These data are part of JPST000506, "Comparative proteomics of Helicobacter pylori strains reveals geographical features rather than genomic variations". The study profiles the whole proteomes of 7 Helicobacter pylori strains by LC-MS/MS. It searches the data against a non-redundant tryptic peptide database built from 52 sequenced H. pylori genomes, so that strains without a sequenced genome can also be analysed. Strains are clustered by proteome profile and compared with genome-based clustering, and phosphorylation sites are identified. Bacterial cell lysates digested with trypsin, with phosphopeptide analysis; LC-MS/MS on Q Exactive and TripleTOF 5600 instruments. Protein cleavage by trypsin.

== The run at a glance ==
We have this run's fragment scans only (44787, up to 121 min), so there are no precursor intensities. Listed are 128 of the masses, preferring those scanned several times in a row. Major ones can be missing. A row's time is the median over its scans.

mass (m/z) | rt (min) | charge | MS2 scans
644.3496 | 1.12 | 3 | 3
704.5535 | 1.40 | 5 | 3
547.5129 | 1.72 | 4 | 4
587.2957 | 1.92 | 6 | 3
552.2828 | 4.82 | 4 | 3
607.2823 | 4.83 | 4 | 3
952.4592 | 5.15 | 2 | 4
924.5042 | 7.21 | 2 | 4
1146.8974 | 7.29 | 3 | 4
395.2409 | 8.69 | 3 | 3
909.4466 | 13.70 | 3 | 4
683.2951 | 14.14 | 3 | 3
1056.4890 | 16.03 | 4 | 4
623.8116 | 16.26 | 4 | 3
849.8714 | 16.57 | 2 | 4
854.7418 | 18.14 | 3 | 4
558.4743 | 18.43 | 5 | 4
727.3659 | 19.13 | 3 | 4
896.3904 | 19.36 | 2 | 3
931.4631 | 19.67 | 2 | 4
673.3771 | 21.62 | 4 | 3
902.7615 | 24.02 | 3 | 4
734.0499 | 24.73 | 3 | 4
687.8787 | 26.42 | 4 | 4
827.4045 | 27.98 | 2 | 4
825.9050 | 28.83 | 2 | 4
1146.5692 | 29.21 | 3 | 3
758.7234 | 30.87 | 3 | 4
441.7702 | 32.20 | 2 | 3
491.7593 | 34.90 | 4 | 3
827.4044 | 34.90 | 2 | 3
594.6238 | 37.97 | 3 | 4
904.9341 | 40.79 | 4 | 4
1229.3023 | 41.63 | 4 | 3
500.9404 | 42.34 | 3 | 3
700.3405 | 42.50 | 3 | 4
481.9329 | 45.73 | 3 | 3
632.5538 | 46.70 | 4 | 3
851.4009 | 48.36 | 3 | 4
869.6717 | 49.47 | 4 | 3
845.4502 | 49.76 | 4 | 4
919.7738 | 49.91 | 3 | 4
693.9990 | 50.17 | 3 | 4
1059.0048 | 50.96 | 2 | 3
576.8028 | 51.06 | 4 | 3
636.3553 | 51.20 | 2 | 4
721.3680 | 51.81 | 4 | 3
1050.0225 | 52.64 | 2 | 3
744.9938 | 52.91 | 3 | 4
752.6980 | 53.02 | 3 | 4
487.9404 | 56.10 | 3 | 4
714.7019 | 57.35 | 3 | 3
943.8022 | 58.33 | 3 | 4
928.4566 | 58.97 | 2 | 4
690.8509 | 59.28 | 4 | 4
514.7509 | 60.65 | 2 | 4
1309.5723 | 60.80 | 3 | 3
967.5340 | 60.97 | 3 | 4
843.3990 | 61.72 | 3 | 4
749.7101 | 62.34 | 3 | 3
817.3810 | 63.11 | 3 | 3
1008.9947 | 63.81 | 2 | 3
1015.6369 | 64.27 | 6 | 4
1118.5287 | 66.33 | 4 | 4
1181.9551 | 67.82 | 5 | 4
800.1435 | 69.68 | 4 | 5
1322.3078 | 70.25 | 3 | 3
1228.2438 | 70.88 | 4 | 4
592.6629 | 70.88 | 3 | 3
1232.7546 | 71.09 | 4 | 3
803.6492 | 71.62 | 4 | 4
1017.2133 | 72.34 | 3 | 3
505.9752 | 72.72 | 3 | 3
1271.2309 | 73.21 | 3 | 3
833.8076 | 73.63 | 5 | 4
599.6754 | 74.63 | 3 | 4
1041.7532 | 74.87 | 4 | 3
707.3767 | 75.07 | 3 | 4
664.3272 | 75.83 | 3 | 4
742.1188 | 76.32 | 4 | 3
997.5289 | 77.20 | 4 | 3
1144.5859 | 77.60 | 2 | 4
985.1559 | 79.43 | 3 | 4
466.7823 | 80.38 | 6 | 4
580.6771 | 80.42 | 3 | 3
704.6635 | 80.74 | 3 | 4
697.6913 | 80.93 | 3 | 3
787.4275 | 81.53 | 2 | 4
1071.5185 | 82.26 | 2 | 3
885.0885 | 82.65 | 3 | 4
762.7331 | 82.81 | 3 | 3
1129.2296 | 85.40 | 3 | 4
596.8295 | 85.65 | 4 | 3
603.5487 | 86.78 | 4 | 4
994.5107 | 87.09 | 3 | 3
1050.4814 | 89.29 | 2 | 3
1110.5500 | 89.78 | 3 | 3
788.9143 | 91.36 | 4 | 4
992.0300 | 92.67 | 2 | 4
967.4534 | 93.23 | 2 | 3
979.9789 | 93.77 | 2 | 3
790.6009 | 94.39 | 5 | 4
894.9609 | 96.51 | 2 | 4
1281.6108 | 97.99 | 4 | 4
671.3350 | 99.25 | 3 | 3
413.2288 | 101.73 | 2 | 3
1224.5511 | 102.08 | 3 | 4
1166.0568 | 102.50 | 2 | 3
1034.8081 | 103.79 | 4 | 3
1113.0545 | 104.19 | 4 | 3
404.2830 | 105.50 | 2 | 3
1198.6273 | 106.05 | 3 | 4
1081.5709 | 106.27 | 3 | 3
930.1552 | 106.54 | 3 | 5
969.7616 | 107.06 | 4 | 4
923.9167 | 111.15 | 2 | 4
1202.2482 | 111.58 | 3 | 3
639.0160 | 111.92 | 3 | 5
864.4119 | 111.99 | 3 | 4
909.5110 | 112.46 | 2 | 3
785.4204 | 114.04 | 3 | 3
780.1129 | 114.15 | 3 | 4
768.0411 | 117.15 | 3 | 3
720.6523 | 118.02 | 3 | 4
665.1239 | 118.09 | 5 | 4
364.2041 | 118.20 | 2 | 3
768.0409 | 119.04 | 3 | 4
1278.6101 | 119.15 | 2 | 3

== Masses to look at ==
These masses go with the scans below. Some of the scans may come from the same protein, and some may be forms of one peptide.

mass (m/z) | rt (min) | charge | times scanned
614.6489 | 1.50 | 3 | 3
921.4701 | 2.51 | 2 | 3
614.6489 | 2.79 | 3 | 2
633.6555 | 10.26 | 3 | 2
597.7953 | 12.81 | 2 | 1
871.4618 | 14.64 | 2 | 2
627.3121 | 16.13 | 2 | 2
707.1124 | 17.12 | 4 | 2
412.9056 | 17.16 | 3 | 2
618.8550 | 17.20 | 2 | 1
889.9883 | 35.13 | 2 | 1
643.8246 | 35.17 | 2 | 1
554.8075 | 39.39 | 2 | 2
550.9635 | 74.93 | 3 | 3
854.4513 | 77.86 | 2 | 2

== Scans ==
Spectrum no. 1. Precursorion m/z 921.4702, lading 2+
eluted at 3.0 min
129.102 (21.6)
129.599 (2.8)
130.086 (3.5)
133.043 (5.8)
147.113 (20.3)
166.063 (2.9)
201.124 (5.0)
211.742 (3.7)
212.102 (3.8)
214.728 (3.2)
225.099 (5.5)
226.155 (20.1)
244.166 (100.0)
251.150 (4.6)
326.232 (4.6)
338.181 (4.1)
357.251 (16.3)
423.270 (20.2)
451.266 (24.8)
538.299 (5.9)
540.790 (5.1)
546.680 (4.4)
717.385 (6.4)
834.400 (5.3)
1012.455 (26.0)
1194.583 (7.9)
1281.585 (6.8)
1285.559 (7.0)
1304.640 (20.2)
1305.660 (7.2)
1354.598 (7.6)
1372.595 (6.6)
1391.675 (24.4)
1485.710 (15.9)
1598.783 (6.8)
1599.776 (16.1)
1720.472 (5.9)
Potential peptides: {"ISIHSTEEDISC[Carbamidomethyl]ILPK": "almost certain, 99%"}
Assignments:
y2	244.166
b9	1012.455
b4	451.266
y12	1391.675
y1-H2O	129.102
y1	147.113
a4	423.270
y11	1304.640
y2-H2O	226.155
y3	357.251
b12-H2O	1354.598
y11 iso1	1305.660
b14	1598.783
b12	1372.595
b5	538.299
immonium C(cam)	133.043
int HS	225.099
b2	201.124
int IH	251.150
int SIH	338.181
y1-NH3	130.086

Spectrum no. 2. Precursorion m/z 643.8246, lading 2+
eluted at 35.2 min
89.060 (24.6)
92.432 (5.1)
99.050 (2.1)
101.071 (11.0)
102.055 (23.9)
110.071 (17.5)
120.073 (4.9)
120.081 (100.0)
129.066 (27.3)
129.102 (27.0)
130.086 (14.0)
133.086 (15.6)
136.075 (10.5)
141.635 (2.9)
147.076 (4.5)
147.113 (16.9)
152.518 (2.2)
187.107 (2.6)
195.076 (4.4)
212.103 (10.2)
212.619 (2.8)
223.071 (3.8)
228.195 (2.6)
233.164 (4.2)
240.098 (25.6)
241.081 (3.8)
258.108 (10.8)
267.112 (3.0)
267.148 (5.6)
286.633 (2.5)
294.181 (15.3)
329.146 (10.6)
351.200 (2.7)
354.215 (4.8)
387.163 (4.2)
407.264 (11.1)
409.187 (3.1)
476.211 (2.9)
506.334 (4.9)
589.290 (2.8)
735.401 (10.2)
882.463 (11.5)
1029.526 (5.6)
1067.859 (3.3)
Potential peptides: {"EQFFNDVLFK": "almost certain, 99%"}
Assignments:
immonium F	120.081
y1-H2O	129.102
b2-H2O	240.098
a1	102.055
y1	147.113
y2	294.181
y1-NH3	130.086
y7	882.463
y3	407.264
immonium Q	101.071
b2	258.108
int NDV	329.146
y6	735.401
y4	506.334
b3-H2O	387.163
b2-NH3	241.081
int FFN	409.187
int FNDV	476.211

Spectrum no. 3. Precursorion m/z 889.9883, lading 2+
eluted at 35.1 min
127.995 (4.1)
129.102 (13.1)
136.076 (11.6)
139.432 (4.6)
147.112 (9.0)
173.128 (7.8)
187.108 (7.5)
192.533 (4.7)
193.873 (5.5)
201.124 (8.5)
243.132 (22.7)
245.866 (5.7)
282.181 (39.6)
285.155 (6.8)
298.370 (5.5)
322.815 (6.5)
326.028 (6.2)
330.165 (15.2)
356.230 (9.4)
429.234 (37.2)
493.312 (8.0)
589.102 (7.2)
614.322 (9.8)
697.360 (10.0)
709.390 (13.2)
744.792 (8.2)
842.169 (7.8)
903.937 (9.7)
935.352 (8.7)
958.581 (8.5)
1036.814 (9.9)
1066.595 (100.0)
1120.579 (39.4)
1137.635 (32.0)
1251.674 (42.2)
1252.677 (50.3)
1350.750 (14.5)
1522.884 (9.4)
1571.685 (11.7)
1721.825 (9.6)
Potential peptides: {"VSLEVNAPFLTDAFKK": "almost certain, 99%"}
Assignments:
y9	1066.595
y11 iso1	1252.677
y11	1251.674
b3-H2O	282.181
b4	429.234
y10	1137.635
int LE	243.132
int SLE	330.165
y12	1350.750
y6	709.390
y1-H2O	129.102
y1	147.112
int SL	201.124
y4	493.312
int SL-CO	173.128
b2	187.108
int VNA	285.155

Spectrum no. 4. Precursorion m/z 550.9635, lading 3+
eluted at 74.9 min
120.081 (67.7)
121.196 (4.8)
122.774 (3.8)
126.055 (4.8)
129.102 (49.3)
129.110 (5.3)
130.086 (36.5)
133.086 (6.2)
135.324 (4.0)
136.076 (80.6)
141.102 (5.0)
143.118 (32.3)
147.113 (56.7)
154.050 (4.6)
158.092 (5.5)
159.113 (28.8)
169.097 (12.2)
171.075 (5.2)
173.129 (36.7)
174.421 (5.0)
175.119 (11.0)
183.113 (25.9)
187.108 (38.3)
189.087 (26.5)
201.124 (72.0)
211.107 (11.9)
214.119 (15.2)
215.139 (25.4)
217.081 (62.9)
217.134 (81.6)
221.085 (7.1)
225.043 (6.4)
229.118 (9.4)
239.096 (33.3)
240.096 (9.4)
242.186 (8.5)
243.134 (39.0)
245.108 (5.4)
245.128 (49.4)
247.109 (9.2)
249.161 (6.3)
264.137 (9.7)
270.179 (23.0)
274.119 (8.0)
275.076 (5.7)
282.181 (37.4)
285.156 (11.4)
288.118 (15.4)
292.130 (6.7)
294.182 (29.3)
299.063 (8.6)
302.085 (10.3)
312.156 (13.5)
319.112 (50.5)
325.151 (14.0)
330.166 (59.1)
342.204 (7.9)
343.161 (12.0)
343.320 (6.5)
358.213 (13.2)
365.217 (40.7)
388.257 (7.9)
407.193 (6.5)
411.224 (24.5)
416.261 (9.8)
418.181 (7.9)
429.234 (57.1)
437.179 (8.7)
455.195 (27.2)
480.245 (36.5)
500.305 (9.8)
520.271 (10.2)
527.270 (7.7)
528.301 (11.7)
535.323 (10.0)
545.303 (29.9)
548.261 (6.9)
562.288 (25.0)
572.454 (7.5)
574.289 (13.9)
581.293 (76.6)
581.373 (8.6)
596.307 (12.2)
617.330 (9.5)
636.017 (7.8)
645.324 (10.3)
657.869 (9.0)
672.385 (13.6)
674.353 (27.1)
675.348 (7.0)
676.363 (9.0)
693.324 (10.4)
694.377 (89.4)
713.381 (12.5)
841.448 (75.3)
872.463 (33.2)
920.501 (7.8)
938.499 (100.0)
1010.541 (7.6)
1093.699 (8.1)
Against scan 3, the neutral mass is about 128.09 Da lighter. Shared peaks include scan 3's b2, b4 and y1. Shifted by that mass: that scan's y4 to 365.217 (y3 here), y6 to 581.293 (y5 here), y9 to 938.499 (y8 here).
Potential peptides: {"VSLEVNAPFLTDAFK": "almost certain, 99%"}
Assignments:
y8	938.499
y6	694.377
int PF-CO	217.134
y5	581.293
y7	841.448
int SL	201.124
immonium F	120.081
int TD	217.081
int SLE	330.166
b4	429.234
y1	147.113
int PF	245.128
y1-H2O	129.102
y3	365.217
int LE	243.134
b2	187.108
b3-H2O	282.181
int SL-CO	173.129
y1-NH3	130.086
y4	480.245
y2	294.182
a2	159.113
int TD-CO	189.087
y3 2+	183.113
int LT	215.139
y10 2+	562.288
b4-H2O	411.224
int TDA	288.118
int VN	214.119
int EVN-H2O	325.151
int PFLTD	574.289
int SLE-H2O	312.156
int PFL	358.213
b7	713.381
b2-H2O	169.097
int EVN	343.161
int EV-H2O	211.107
b5	528.301
int VNA	285.156
int PFLTDA	645.324
a5	500.305
int EV	229.118
int LEV	342.204

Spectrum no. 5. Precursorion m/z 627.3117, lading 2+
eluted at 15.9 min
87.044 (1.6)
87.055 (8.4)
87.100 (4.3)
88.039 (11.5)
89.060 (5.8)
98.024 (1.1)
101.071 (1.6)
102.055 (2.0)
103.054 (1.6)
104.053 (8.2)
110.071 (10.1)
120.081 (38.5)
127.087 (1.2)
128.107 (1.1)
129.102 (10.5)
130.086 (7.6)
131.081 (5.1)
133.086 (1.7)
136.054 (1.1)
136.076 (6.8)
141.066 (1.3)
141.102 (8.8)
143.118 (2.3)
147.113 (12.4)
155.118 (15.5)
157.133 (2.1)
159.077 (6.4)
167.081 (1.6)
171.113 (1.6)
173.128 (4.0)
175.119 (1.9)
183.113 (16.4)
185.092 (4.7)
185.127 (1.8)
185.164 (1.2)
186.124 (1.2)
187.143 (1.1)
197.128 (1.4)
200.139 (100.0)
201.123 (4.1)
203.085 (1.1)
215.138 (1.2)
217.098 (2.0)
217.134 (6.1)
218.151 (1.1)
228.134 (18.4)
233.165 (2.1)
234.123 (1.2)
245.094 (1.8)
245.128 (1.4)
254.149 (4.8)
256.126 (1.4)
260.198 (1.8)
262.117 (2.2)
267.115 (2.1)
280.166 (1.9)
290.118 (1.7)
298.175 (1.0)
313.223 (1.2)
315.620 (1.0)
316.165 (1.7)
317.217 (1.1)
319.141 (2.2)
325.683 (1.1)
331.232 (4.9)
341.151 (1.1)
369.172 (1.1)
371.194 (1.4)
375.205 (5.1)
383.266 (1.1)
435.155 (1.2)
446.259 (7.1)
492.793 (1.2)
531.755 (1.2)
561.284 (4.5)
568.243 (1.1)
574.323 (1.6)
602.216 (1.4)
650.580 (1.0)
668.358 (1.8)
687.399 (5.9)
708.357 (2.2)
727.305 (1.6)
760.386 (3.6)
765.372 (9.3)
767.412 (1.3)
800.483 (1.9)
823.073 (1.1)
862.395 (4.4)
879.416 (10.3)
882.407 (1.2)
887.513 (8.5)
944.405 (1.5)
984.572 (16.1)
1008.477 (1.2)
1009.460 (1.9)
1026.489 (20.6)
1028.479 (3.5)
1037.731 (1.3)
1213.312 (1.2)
Potential peptides: {"NIFNGFDDALK": "almost certain, 99%"}
Assignments:
a2	200.139
immonium F	120.081
y9	1026.489
b2	228.134
y1	147.113
immonium D	88.039
y1-H2O	129.102
y8	879.416
y7	765.372
a1	87.055
y1-NH3	130.086
y4	446.259
b3	375.205
y3	331.232
y5	561.284
y8-NH3	862.395
int FN	262.117
y6	708.357
int FNG	319.141
int AL-CO	157.133
y9-NH3	1009.460
int AL	185.127
y2	260.198
y3-H2O	313.223
y9-H2O	1008.477
int GFDD	435.155
int FN-CO	234.123

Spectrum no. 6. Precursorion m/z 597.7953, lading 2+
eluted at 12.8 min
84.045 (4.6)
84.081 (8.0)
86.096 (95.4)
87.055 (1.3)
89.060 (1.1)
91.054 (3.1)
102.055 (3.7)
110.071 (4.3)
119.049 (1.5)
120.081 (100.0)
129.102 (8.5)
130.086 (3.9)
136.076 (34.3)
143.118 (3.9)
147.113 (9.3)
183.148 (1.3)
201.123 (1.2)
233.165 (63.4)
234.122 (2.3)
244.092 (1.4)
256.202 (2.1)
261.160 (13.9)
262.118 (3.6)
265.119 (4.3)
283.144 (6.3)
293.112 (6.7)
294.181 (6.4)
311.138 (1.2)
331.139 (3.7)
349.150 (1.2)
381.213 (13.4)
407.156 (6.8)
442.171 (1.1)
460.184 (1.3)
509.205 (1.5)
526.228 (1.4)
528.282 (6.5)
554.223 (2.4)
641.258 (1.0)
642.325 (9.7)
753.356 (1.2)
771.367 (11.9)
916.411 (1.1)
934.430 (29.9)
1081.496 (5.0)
Potential peptides: {"LFYENFSFK": "almost certain, 99%"}
Assignments:
immonium F	120.081
immonium L/I	86.096
a2	233.165
immonium Y	136.076
y7	934.430
b2	261.160
y3	381.213
y6	771.367
y5	642.325
y1	147.113
y1-H2O	129.102
immonium K-NH3	84.081
int YEN	407.156
int YE	293.112
y4	528.282
y2	294.181
int FY-CO	283.144
y8	1081.496
immonium E-H2O	84.045
int YE-CO	265.119
y1-NH3	130.086
immonium E	102.055
int NFS-H2O	331.139
int NF	262.118
int FYEN	554.223
int NF-CO	234.122
int EN	244.092
immonium N	87.055
int FY	311.138
int NFS	349.150
y6-H2O	753.356
y7-H2O	916.411

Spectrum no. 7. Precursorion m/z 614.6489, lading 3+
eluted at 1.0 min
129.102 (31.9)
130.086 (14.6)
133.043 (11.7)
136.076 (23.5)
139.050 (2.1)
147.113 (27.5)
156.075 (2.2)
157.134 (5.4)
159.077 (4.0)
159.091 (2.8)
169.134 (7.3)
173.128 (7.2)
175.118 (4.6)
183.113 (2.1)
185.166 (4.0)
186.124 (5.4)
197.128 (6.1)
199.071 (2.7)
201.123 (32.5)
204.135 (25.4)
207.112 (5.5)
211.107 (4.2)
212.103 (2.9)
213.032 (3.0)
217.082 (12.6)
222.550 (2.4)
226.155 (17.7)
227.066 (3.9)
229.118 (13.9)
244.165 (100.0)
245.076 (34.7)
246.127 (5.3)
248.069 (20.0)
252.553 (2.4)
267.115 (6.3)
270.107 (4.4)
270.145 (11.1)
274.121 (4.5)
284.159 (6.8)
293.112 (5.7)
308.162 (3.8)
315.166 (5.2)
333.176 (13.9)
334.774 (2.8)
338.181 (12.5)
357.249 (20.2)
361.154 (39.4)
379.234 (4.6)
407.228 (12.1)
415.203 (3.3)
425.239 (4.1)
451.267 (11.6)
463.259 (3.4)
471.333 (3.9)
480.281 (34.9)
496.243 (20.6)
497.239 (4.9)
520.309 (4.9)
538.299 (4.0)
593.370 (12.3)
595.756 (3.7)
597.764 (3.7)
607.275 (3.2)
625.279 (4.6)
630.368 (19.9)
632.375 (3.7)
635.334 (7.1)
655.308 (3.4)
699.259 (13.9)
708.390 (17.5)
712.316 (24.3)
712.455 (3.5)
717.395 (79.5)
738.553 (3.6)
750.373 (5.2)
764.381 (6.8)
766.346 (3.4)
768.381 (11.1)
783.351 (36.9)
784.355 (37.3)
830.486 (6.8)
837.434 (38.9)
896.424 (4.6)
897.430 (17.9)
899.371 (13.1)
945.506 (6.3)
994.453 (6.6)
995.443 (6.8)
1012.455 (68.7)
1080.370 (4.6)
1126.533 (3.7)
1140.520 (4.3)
The same neutral mass as scan 1, in a different charge state, but 2 min earlier. Shared peaks include that scan's b2, b4, b5, b9, y1, y2 and y3.
Potential peptides: {"ISIHSTEEDISC[Carbamidomethyl]ILPK": "almost certain, 99%"}
Assignments:
y2	244.165
y6	717.395
b9	1012.455
int ISC[Carbamidomethyl]	361.154
b2	201.123
y1-H2O	129.102
y1	147.113
y3	357.249
y5	630.368
b8	897.430
y2-H2O	226.155
y1-NH3	130.086
int SIH	338.181
y7-NH3 2+	407.228
immonium C(cam)	133.043
b4	451.267
b7	768.381
a2	173.128
y7	830.486
b9-H2O iso1	995.443
b9-H2O	994.453
y8	945.506
b7-H2O	750.373
b5	538.299
b2-H2O	183.113

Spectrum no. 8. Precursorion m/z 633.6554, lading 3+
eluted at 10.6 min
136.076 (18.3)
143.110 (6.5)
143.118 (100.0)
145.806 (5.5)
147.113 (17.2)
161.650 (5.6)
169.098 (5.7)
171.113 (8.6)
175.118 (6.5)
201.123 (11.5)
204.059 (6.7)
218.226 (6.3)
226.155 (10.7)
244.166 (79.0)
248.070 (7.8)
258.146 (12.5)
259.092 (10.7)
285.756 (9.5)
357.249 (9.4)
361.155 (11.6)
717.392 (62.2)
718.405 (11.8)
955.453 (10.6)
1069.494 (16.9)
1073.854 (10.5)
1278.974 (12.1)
Potential peptides: {"[Carbamidomethyl]-ISIHSTEEDISC[Carbamidomethyl]ILPK": "less likely, 35%", "something else": "more likely than not, 65%"}
Assignments:
a1	143.118
y2	244.166
y6	717.392
y1	147.113
b2	258.146
y6 iso1	718.405
int ISC[Carbamidomethyl]	361.155
int SI	201.123
y2-H2O	226.155
int EE	259.092
y3	357.249
b1	171.113
int SC[Carbamidomethyl]	248.070

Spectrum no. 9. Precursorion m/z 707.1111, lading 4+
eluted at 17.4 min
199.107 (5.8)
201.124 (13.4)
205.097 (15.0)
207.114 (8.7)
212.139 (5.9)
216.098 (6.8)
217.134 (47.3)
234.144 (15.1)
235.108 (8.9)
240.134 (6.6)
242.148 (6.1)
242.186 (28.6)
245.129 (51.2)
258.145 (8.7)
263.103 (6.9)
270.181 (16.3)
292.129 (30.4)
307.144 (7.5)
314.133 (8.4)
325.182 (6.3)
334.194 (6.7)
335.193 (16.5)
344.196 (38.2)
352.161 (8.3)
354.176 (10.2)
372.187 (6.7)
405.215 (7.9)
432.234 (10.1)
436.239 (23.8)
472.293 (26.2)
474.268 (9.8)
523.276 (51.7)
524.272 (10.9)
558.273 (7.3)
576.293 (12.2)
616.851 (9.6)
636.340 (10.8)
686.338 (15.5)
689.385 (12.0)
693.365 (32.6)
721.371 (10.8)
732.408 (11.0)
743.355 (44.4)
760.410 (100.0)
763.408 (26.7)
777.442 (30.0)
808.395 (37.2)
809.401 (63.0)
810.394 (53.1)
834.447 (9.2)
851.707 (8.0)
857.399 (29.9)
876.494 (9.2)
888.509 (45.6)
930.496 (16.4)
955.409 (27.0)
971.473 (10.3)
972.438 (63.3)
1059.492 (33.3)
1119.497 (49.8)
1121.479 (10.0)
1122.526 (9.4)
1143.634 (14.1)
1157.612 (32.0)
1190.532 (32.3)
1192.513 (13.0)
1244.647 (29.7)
Potential peptides: {"RQFGSAIKPFVYQIAFDNGYSTTSK": "almost certain, 99%"}
Assignments:
b7	760.410
y9	972.438
y5	523.276
b4 2+	245.129
y10	1119.497
b8	888.509
y7	743.355
int PFV	344.196
y11	1190.532
int YQ	292.129
y8	857.399
int IK	242.186
y9-NH3	955.409
int KPFV	472.293
y4	436.239
y3	335.193
y6	686.338
y2	234.144
int FG	205.097
b5	576.293
a7	732.408
y5 iso1	524.272
b3	432.234
int FD-CO	235.108
int YQI	405.215
b5-H2O	558.273
int FD	263.103
int GSA	216.098
y7 2+	372.187
int QI	242.148

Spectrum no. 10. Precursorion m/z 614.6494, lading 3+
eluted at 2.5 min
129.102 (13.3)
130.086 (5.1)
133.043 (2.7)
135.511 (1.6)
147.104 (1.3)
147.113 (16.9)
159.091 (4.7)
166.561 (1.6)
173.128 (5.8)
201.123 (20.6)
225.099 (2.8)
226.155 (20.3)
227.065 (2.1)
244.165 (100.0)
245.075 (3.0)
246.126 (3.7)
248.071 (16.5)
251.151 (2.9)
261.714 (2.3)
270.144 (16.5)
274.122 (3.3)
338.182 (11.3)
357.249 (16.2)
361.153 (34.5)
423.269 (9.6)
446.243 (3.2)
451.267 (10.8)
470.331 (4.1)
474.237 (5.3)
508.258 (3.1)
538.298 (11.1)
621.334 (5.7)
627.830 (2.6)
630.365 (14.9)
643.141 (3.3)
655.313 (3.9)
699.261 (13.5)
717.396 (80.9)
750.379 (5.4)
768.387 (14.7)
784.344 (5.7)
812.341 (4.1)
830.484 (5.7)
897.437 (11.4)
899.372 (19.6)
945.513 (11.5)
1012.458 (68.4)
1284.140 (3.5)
Same neutral mass as scan 1, at another charge and at about the same time. Recurring here: scan 1's b2, b4, b5, b9, y1, y2 and y3.
Potential peptides: {"ISIHSTEEDISC[Carbamidomethyl]ILPK": "almost certain, 99%"}
Assignments:
y2	244.165
y6	717.396
b9	1012.458
int ISC[Carbamidomethyl]	361.153
b2	201.123
y2-H2O	226.155
y1	147.113
int SC[Carbamidomethyl]	248.071
y3	357.249
y5	630.365
b7	768.387
y1-H2O	129.102
y8	945.513
b8	897.437
int SIH	338.182
b5	538.298
b4	451.267
a4	423.269
a2	173.128
b6-H2O	621.334
y7	830.484
b7-H2O	750.379
int ISC[Carbamidomethyl]I	474.237
y1-NH3	130.086
y4	470.331
int C[Carbamidomethyl]I-CO	246.126
int C[Carbamidomethyl]I	274.122
int ED	245.075
int IH	251.151
int HS	225.099
immonium C(cam)	133.043
int ED-H2O	227.065

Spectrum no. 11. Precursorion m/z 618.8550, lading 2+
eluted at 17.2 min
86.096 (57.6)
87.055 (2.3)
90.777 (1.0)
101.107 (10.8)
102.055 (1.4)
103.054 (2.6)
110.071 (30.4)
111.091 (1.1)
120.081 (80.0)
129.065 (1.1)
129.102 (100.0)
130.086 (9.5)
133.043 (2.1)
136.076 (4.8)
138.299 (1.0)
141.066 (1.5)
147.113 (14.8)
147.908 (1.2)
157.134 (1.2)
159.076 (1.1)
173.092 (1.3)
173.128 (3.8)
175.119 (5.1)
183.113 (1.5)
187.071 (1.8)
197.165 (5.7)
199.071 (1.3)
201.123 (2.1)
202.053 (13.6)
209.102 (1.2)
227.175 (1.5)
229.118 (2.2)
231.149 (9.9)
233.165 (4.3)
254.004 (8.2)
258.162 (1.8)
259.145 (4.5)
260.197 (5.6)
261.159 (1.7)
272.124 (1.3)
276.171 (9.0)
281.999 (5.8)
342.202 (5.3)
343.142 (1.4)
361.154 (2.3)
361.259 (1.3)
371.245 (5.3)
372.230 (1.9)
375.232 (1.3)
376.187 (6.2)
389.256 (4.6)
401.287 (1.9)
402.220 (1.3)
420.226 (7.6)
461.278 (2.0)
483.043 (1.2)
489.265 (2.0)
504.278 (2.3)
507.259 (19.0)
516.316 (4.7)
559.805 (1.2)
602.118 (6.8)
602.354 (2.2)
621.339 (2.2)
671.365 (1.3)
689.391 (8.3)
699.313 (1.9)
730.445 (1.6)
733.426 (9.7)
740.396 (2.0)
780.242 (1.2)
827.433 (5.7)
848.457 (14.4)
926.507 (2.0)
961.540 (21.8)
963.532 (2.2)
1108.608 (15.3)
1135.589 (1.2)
Potential peptides: {"KFLDIISC[Carbamidomethyl]LK": "almost certain, 99%"}
Assignments:
y1-H2O	129.102
immonium F	120.081
immonium L/I	86.096
y8	961.540
y4	507.259
y9	1108.608
y1	147.113
y7	848.457
a1	101.107
y6	733.426
y1-NH3	130.086
b2	276.171
y3	420.226
int FLD	376.187
y2	260.197
b3-H2O	371.245
int LDI	342.202
b3	389.256
b2-NH3	259.145
int FL-CO	233.165
int IS-CO	173.128
b4	504.278
int ISC[Carbamidomethyl]	361.154
int LD	229.118
immonium C(cam)	133.043
int IS	201.123
b8 2+	489.265
b3-NH3	372.230
b2-H2O	258.162
int FL	261.159
b6	730.445
int II	227.175
int IS-H2O	183.113
int ISC[Carbamidomethyl]-H2O	343.142
y3-H2O	402.220
a3	361.259

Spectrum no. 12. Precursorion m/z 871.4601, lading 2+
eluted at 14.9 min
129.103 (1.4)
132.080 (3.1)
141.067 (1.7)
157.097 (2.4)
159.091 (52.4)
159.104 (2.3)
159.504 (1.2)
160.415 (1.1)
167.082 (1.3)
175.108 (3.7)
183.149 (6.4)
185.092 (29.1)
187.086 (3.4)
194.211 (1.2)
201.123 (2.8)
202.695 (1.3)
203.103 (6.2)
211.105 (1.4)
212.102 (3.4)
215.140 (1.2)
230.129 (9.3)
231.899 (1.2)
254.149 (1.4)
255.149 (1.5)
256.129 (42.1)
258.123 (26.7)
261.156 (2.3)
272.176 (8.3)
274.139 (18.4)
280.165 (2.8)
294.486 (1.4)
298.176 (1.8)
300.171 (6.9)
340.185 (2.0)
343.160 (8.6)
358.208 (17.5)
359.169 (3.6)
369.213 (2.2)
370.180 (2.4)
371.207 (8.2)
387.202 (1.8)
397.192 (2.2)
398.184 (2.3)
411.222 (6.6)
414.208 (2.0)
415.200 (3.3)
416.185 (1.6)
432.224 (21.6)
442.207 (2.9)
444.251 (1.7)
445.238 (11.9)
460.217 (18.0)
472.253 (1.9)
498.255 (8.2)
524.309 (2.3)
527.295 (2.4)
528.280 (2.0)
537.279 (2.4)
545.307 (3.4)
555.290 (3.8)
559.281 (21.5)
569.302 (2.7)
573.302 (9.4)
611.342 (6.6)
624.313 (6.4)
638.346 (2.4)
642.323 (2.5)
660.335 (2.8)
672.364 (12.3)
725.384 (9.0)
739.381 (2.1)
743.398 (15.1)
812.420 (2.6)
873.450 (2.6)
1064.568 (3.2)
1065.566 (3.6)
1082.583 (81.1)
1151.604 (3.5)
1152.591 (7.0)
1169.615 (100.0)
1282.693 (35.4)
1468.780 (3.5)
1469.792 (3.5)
Potential peptides: {"TTAWLSPIEAINSPNK": "almost certain, 99%"}
Assignments:
y11	1169.615
y10	1082.583
immonium W	159.091
b3-H2O	256.129
y12	1282.693
b2-H2O	185.092
int AW	258.123
a4	432.224
y5	559.281
b3	274.139
b4	460.217
y3	358.208
y7	743.398
y6	672.364
y4	445.238
b5	573.302
int AW-CO	230.129
int WL-CO	272.176
int AWL	371.207
y11-NH3	1152.591
int WL	300.171
int PIEA	411.222
b2	203.103
b5-H2O	555.290
a2	175.108
y10-NH3	1065.566
int TAW	359.169
y13 iso1	1469.792
y11-H2O	1151.604
y13	1468.780
int PN	212.102
a5	545.307
y10-H2O	1064.568
b4-H2O	442.207
int LS	201.123
int LSP-H2O	280.165
b6	660.335
y15-NH3 2+	812.420
b6-H2O	642.323
int PIEAIN	638.346
int PIEAI	524.309
y2	261.156
b7-H2O	739.381
int PIE	340.185
int TAWL	472.253
int WLS	387.202
int LSP	298.176
y1-H2O	129.103

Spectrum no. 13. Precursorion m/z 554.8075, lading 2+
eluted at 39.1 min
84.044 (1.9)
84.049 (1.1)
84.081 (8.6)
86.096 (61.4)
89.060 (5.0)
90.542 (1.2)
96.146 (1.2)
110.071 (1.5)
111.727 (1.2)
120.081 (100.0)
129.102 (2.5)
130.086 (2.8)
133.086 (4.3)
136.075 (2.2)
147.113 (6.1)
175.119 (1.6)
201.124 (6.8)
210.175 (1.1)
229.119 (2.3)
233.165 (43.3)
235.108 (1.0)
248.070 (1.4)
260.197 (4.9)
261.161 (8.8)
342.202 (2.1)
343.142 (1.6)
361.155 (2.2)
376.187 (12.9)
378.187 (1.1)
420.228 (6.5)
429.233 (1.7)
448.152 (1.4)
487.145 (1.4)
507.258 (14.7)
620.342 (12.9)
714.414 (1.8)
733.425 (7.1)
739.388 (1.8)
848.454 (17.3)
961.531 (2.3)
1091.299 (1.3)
Compared with scan 11, the neutral mass is about 128.10 Da lighter. The peaks in common include scan 11's y1, y2, y3, y4, y6, y7 and y8. Shifted by that mass: scan 11's b3 to 261.161 (b2 here), b4 to 376.187 (b3 here).
Potential peptides: {"FLDIISC[Carbamidomethyl]LK": "almost certain, 99%"}
Assignments:
immonium F	120.081
immonium L/I	86.096
a2	233.165
y7	848.454
y4	507.258
b3	376.187
y5	620.342
b2	261.161
immonium K-NH3	84.081
y6	733.425
int IS	201.124
y3	420.228
y1	147.113
y2	260.197
y1-NH3	130.086
y1-H2O	129.102
y8	961.531
int LD	229.119
int ISC[Carbamidomethyl]	361.155
int LDI	342.202
int DIIS	429.233
int ISC[Carbamidomethyl]-H2O	343.142
int SC[Carbamidomethyl]	248.070

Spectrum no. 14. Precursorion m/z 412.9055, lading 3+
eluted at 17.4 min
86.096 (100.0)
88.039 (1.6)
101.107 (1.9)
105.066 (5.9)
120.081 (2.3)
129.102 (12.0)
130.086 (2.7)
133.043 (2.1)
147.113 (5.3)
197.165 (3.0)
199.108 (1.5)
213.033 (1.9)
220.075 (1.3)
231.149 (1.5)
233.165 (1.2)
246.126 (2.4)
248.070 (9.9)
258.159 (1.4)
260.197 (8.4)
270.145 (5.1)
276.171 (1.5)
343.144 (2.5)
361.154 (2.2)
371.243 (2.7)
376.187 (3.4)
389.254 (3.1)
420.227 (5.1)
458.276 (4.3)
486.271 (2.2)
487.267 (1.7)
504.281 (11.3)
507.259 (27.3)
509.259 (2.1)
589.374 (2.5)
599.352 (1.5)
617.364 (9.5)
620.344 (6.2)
The same neutral mass as scan 11, at another charge and at about the same time. Shared peaks include that scan's b2, b3, b4, y1, y2, y3 and y4.
Potential peptides: {"KFLDIISC[Carbamidomethyl]LK": "almost certain, 99%"}
Assignments:
immonium L/I	86.096
y4	507.259
y1-H2O	129.102
b4	504.281
int SC[Carbamidomethyl]	248.070
b5	617.364
y2	260.197
y5	620.344
y1	147.113
y3	420.227
int FLD	376.187
b3	389.254
b3-H2O	371.243
y1-NH3	130.086
int ISC[Carbamidomethyl]-H2O	343.144
a5	589.374
immonium F	120.081
b4-H2O	486.271
int ISC[Carbamidomethyl]	361.154
immonium C(cam)	133.043
a1	101.107
immonium D	88.039
b5-H2O	599.352
b2	276.171
b2-H2O	258.159
int SC[Carbamidomethyl]-CO	220.075

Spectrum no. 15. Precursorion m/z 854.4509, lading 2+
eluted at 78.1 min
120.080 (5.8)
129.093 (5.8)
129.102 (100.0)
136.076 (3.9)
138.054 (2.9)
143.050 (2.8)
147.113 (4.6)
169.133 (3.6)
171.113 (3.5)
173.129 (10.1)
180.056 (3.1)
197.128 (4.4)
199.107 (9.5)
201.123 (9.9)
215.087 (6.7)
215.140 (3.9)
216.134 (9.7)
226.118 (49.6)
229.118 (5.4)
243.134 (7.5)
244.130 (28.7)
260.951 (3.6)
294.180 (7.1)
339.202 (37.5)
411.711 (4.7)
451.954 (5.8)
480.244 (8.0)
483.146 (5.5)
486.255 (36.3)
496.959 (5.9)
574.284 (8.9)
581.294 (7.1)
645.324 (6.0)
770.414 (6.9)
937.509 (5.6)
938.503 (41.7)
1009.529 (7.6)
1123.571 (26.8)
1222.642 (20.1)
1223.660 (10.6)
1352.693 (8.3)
Relative to scan 4, this peptide measures about 57.02 Da heavier. Recurring here: that scan's y1, y2, y4, y5 and y8. Moved by the same mass: scan 4's b2 to 244.130, b4 to 486.255, b7 to 770.414.
Potential peptides: {"[Carbamidomethyl]-VSLEVNAPFLTDAFK": "more likely than not, 75%", "something else": "less likely, 25%"}
Assignments:
a1	129.102
b2-H2O	226.118
y8	938.503
b3-H2O	339.202
b4	486.255
b2	244.130
y10	1123.571
y11	1222.642
y11 iso1	1223.660
int SL-CO	173.129
int SL	201.123
a2	216.134
int PFLTD	574.284
y4	480.244
y9	1009.529
int LE	243.134
y5	581.294
y2	294.180
b7	770.414
int PFLTDA	645.324
immonium F	120.080
int EV	229.118
y1	147.113
int LT-H2O	197.128
int LT	215.140

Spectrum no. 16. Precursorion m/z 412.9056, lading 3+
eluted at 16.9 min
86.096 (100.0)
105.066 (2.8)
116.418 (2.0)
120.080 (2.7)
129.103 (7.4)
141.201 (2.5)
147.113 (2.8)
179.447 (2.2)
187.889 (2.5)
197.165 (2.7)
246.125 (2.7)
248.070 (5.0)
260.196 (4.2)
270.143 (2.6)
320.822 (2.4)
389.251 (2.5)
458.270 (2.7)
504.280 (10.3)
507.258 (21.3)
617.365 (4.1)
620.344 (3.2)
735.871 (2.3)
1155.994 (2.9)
The same precursor as scan 14. Recurring here: that scan's b3, b4, b5, y1, y2, y4 and y5.
Potential peptides: {"KFLDIISC[Carbamidomethyl]LK": "almost certain, 99%"}
Assignments:
immonium L/I	86.096
y4	507.258
b4	504.280
y1-H2O	129.103
int SC[Carbamidomethyl]	248.070
y2	260.196
b5	617.365
y5	620.344
y1	147.113
immonium F	120.080
b3	389.251

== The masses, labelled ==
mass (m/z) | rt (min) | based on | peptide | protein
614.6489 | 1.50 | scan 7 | ISIHSTEEDISC[Carbamidomethyl]ILPK | Beta sliding clamp (A0A4Y4XE32)
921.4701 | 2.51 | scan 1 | ISIHSTEEDISC[Carbamidomethyl]ILPK | Beta sliding clamp (A0A4Y4XE32)
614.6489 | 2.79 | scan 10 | ISIHSTEEDISC[Carbamidomethyl]ILPK | Beta sliding clamp (A0A4Y4XE32)
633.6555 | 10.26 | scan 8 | [Carbamidomethyl]-ISIHSTEEDISC[Carbamidomethyl]ILPK (only a guess) | Beta sliding clamp (A0A4Y4XE32), if the peptide is right
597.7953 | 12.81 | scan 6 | LFYENFSFK | Beta sliding clamp (A0A4Y4XE32)
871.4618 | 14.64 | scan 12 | TTAWLSPIEAINSPNK | ccsA
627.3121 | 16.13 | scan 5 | NIFNGFDDALK | ccsA
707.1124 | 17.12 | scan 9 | RQFGSAIKPFVYQIAFDNGYSTTSK | mrcA
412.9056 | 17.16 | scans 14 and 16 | KFLDIISC[Carbamidomethyl]LK | Beta sliding clamp (A0A4Y4XE32)
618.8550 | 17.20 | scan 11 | KFLDIISC[Carbamidomethyl]LK | Beta sliding clamp (A0A4Y4XE32)
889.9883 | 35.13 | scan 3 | VSLEVNAPFLTDAFKK | a variant or close relative of Beta sliding clamp (A0A4Y4XE32)
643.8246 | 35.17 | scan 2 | EQFFNDVLFK | ATP-binding protein (A0A2A6XG04)
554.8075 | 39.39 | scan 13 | FLDIISC[Carbamidomethyl]LK | Beta sliding clamp (A0A4Y4XE32)
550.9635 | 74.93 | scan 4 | VSLEVNAPFLTDAFK | a variant or close relative of Beta sliding clamp (A0A4Y4XE32)
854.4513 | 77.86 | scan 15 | [Carbamidomethyl]-VSLEVNAPFLTDAFK (uncertain) | a variant or close relative of Beta sliding clamp (A0A4Y4XE32), if the peptide is right

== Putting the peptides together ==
- Scans 1, 3, 4, 6, 7, 10, 11, 13, 14 and 16: 6 peptides of Beta sliding clamp (B0X64_10510, A0A4Y4XE32) or of its close relatives. Scans 8 and 15 may belong here too.
- Scans 5 and 12: 2 peptides of Cytochrome c biogenesis protein CcsA (ccsA, A0AAE7AP74). These scans cover residues 551-566 and 578-588 of its 936 residues.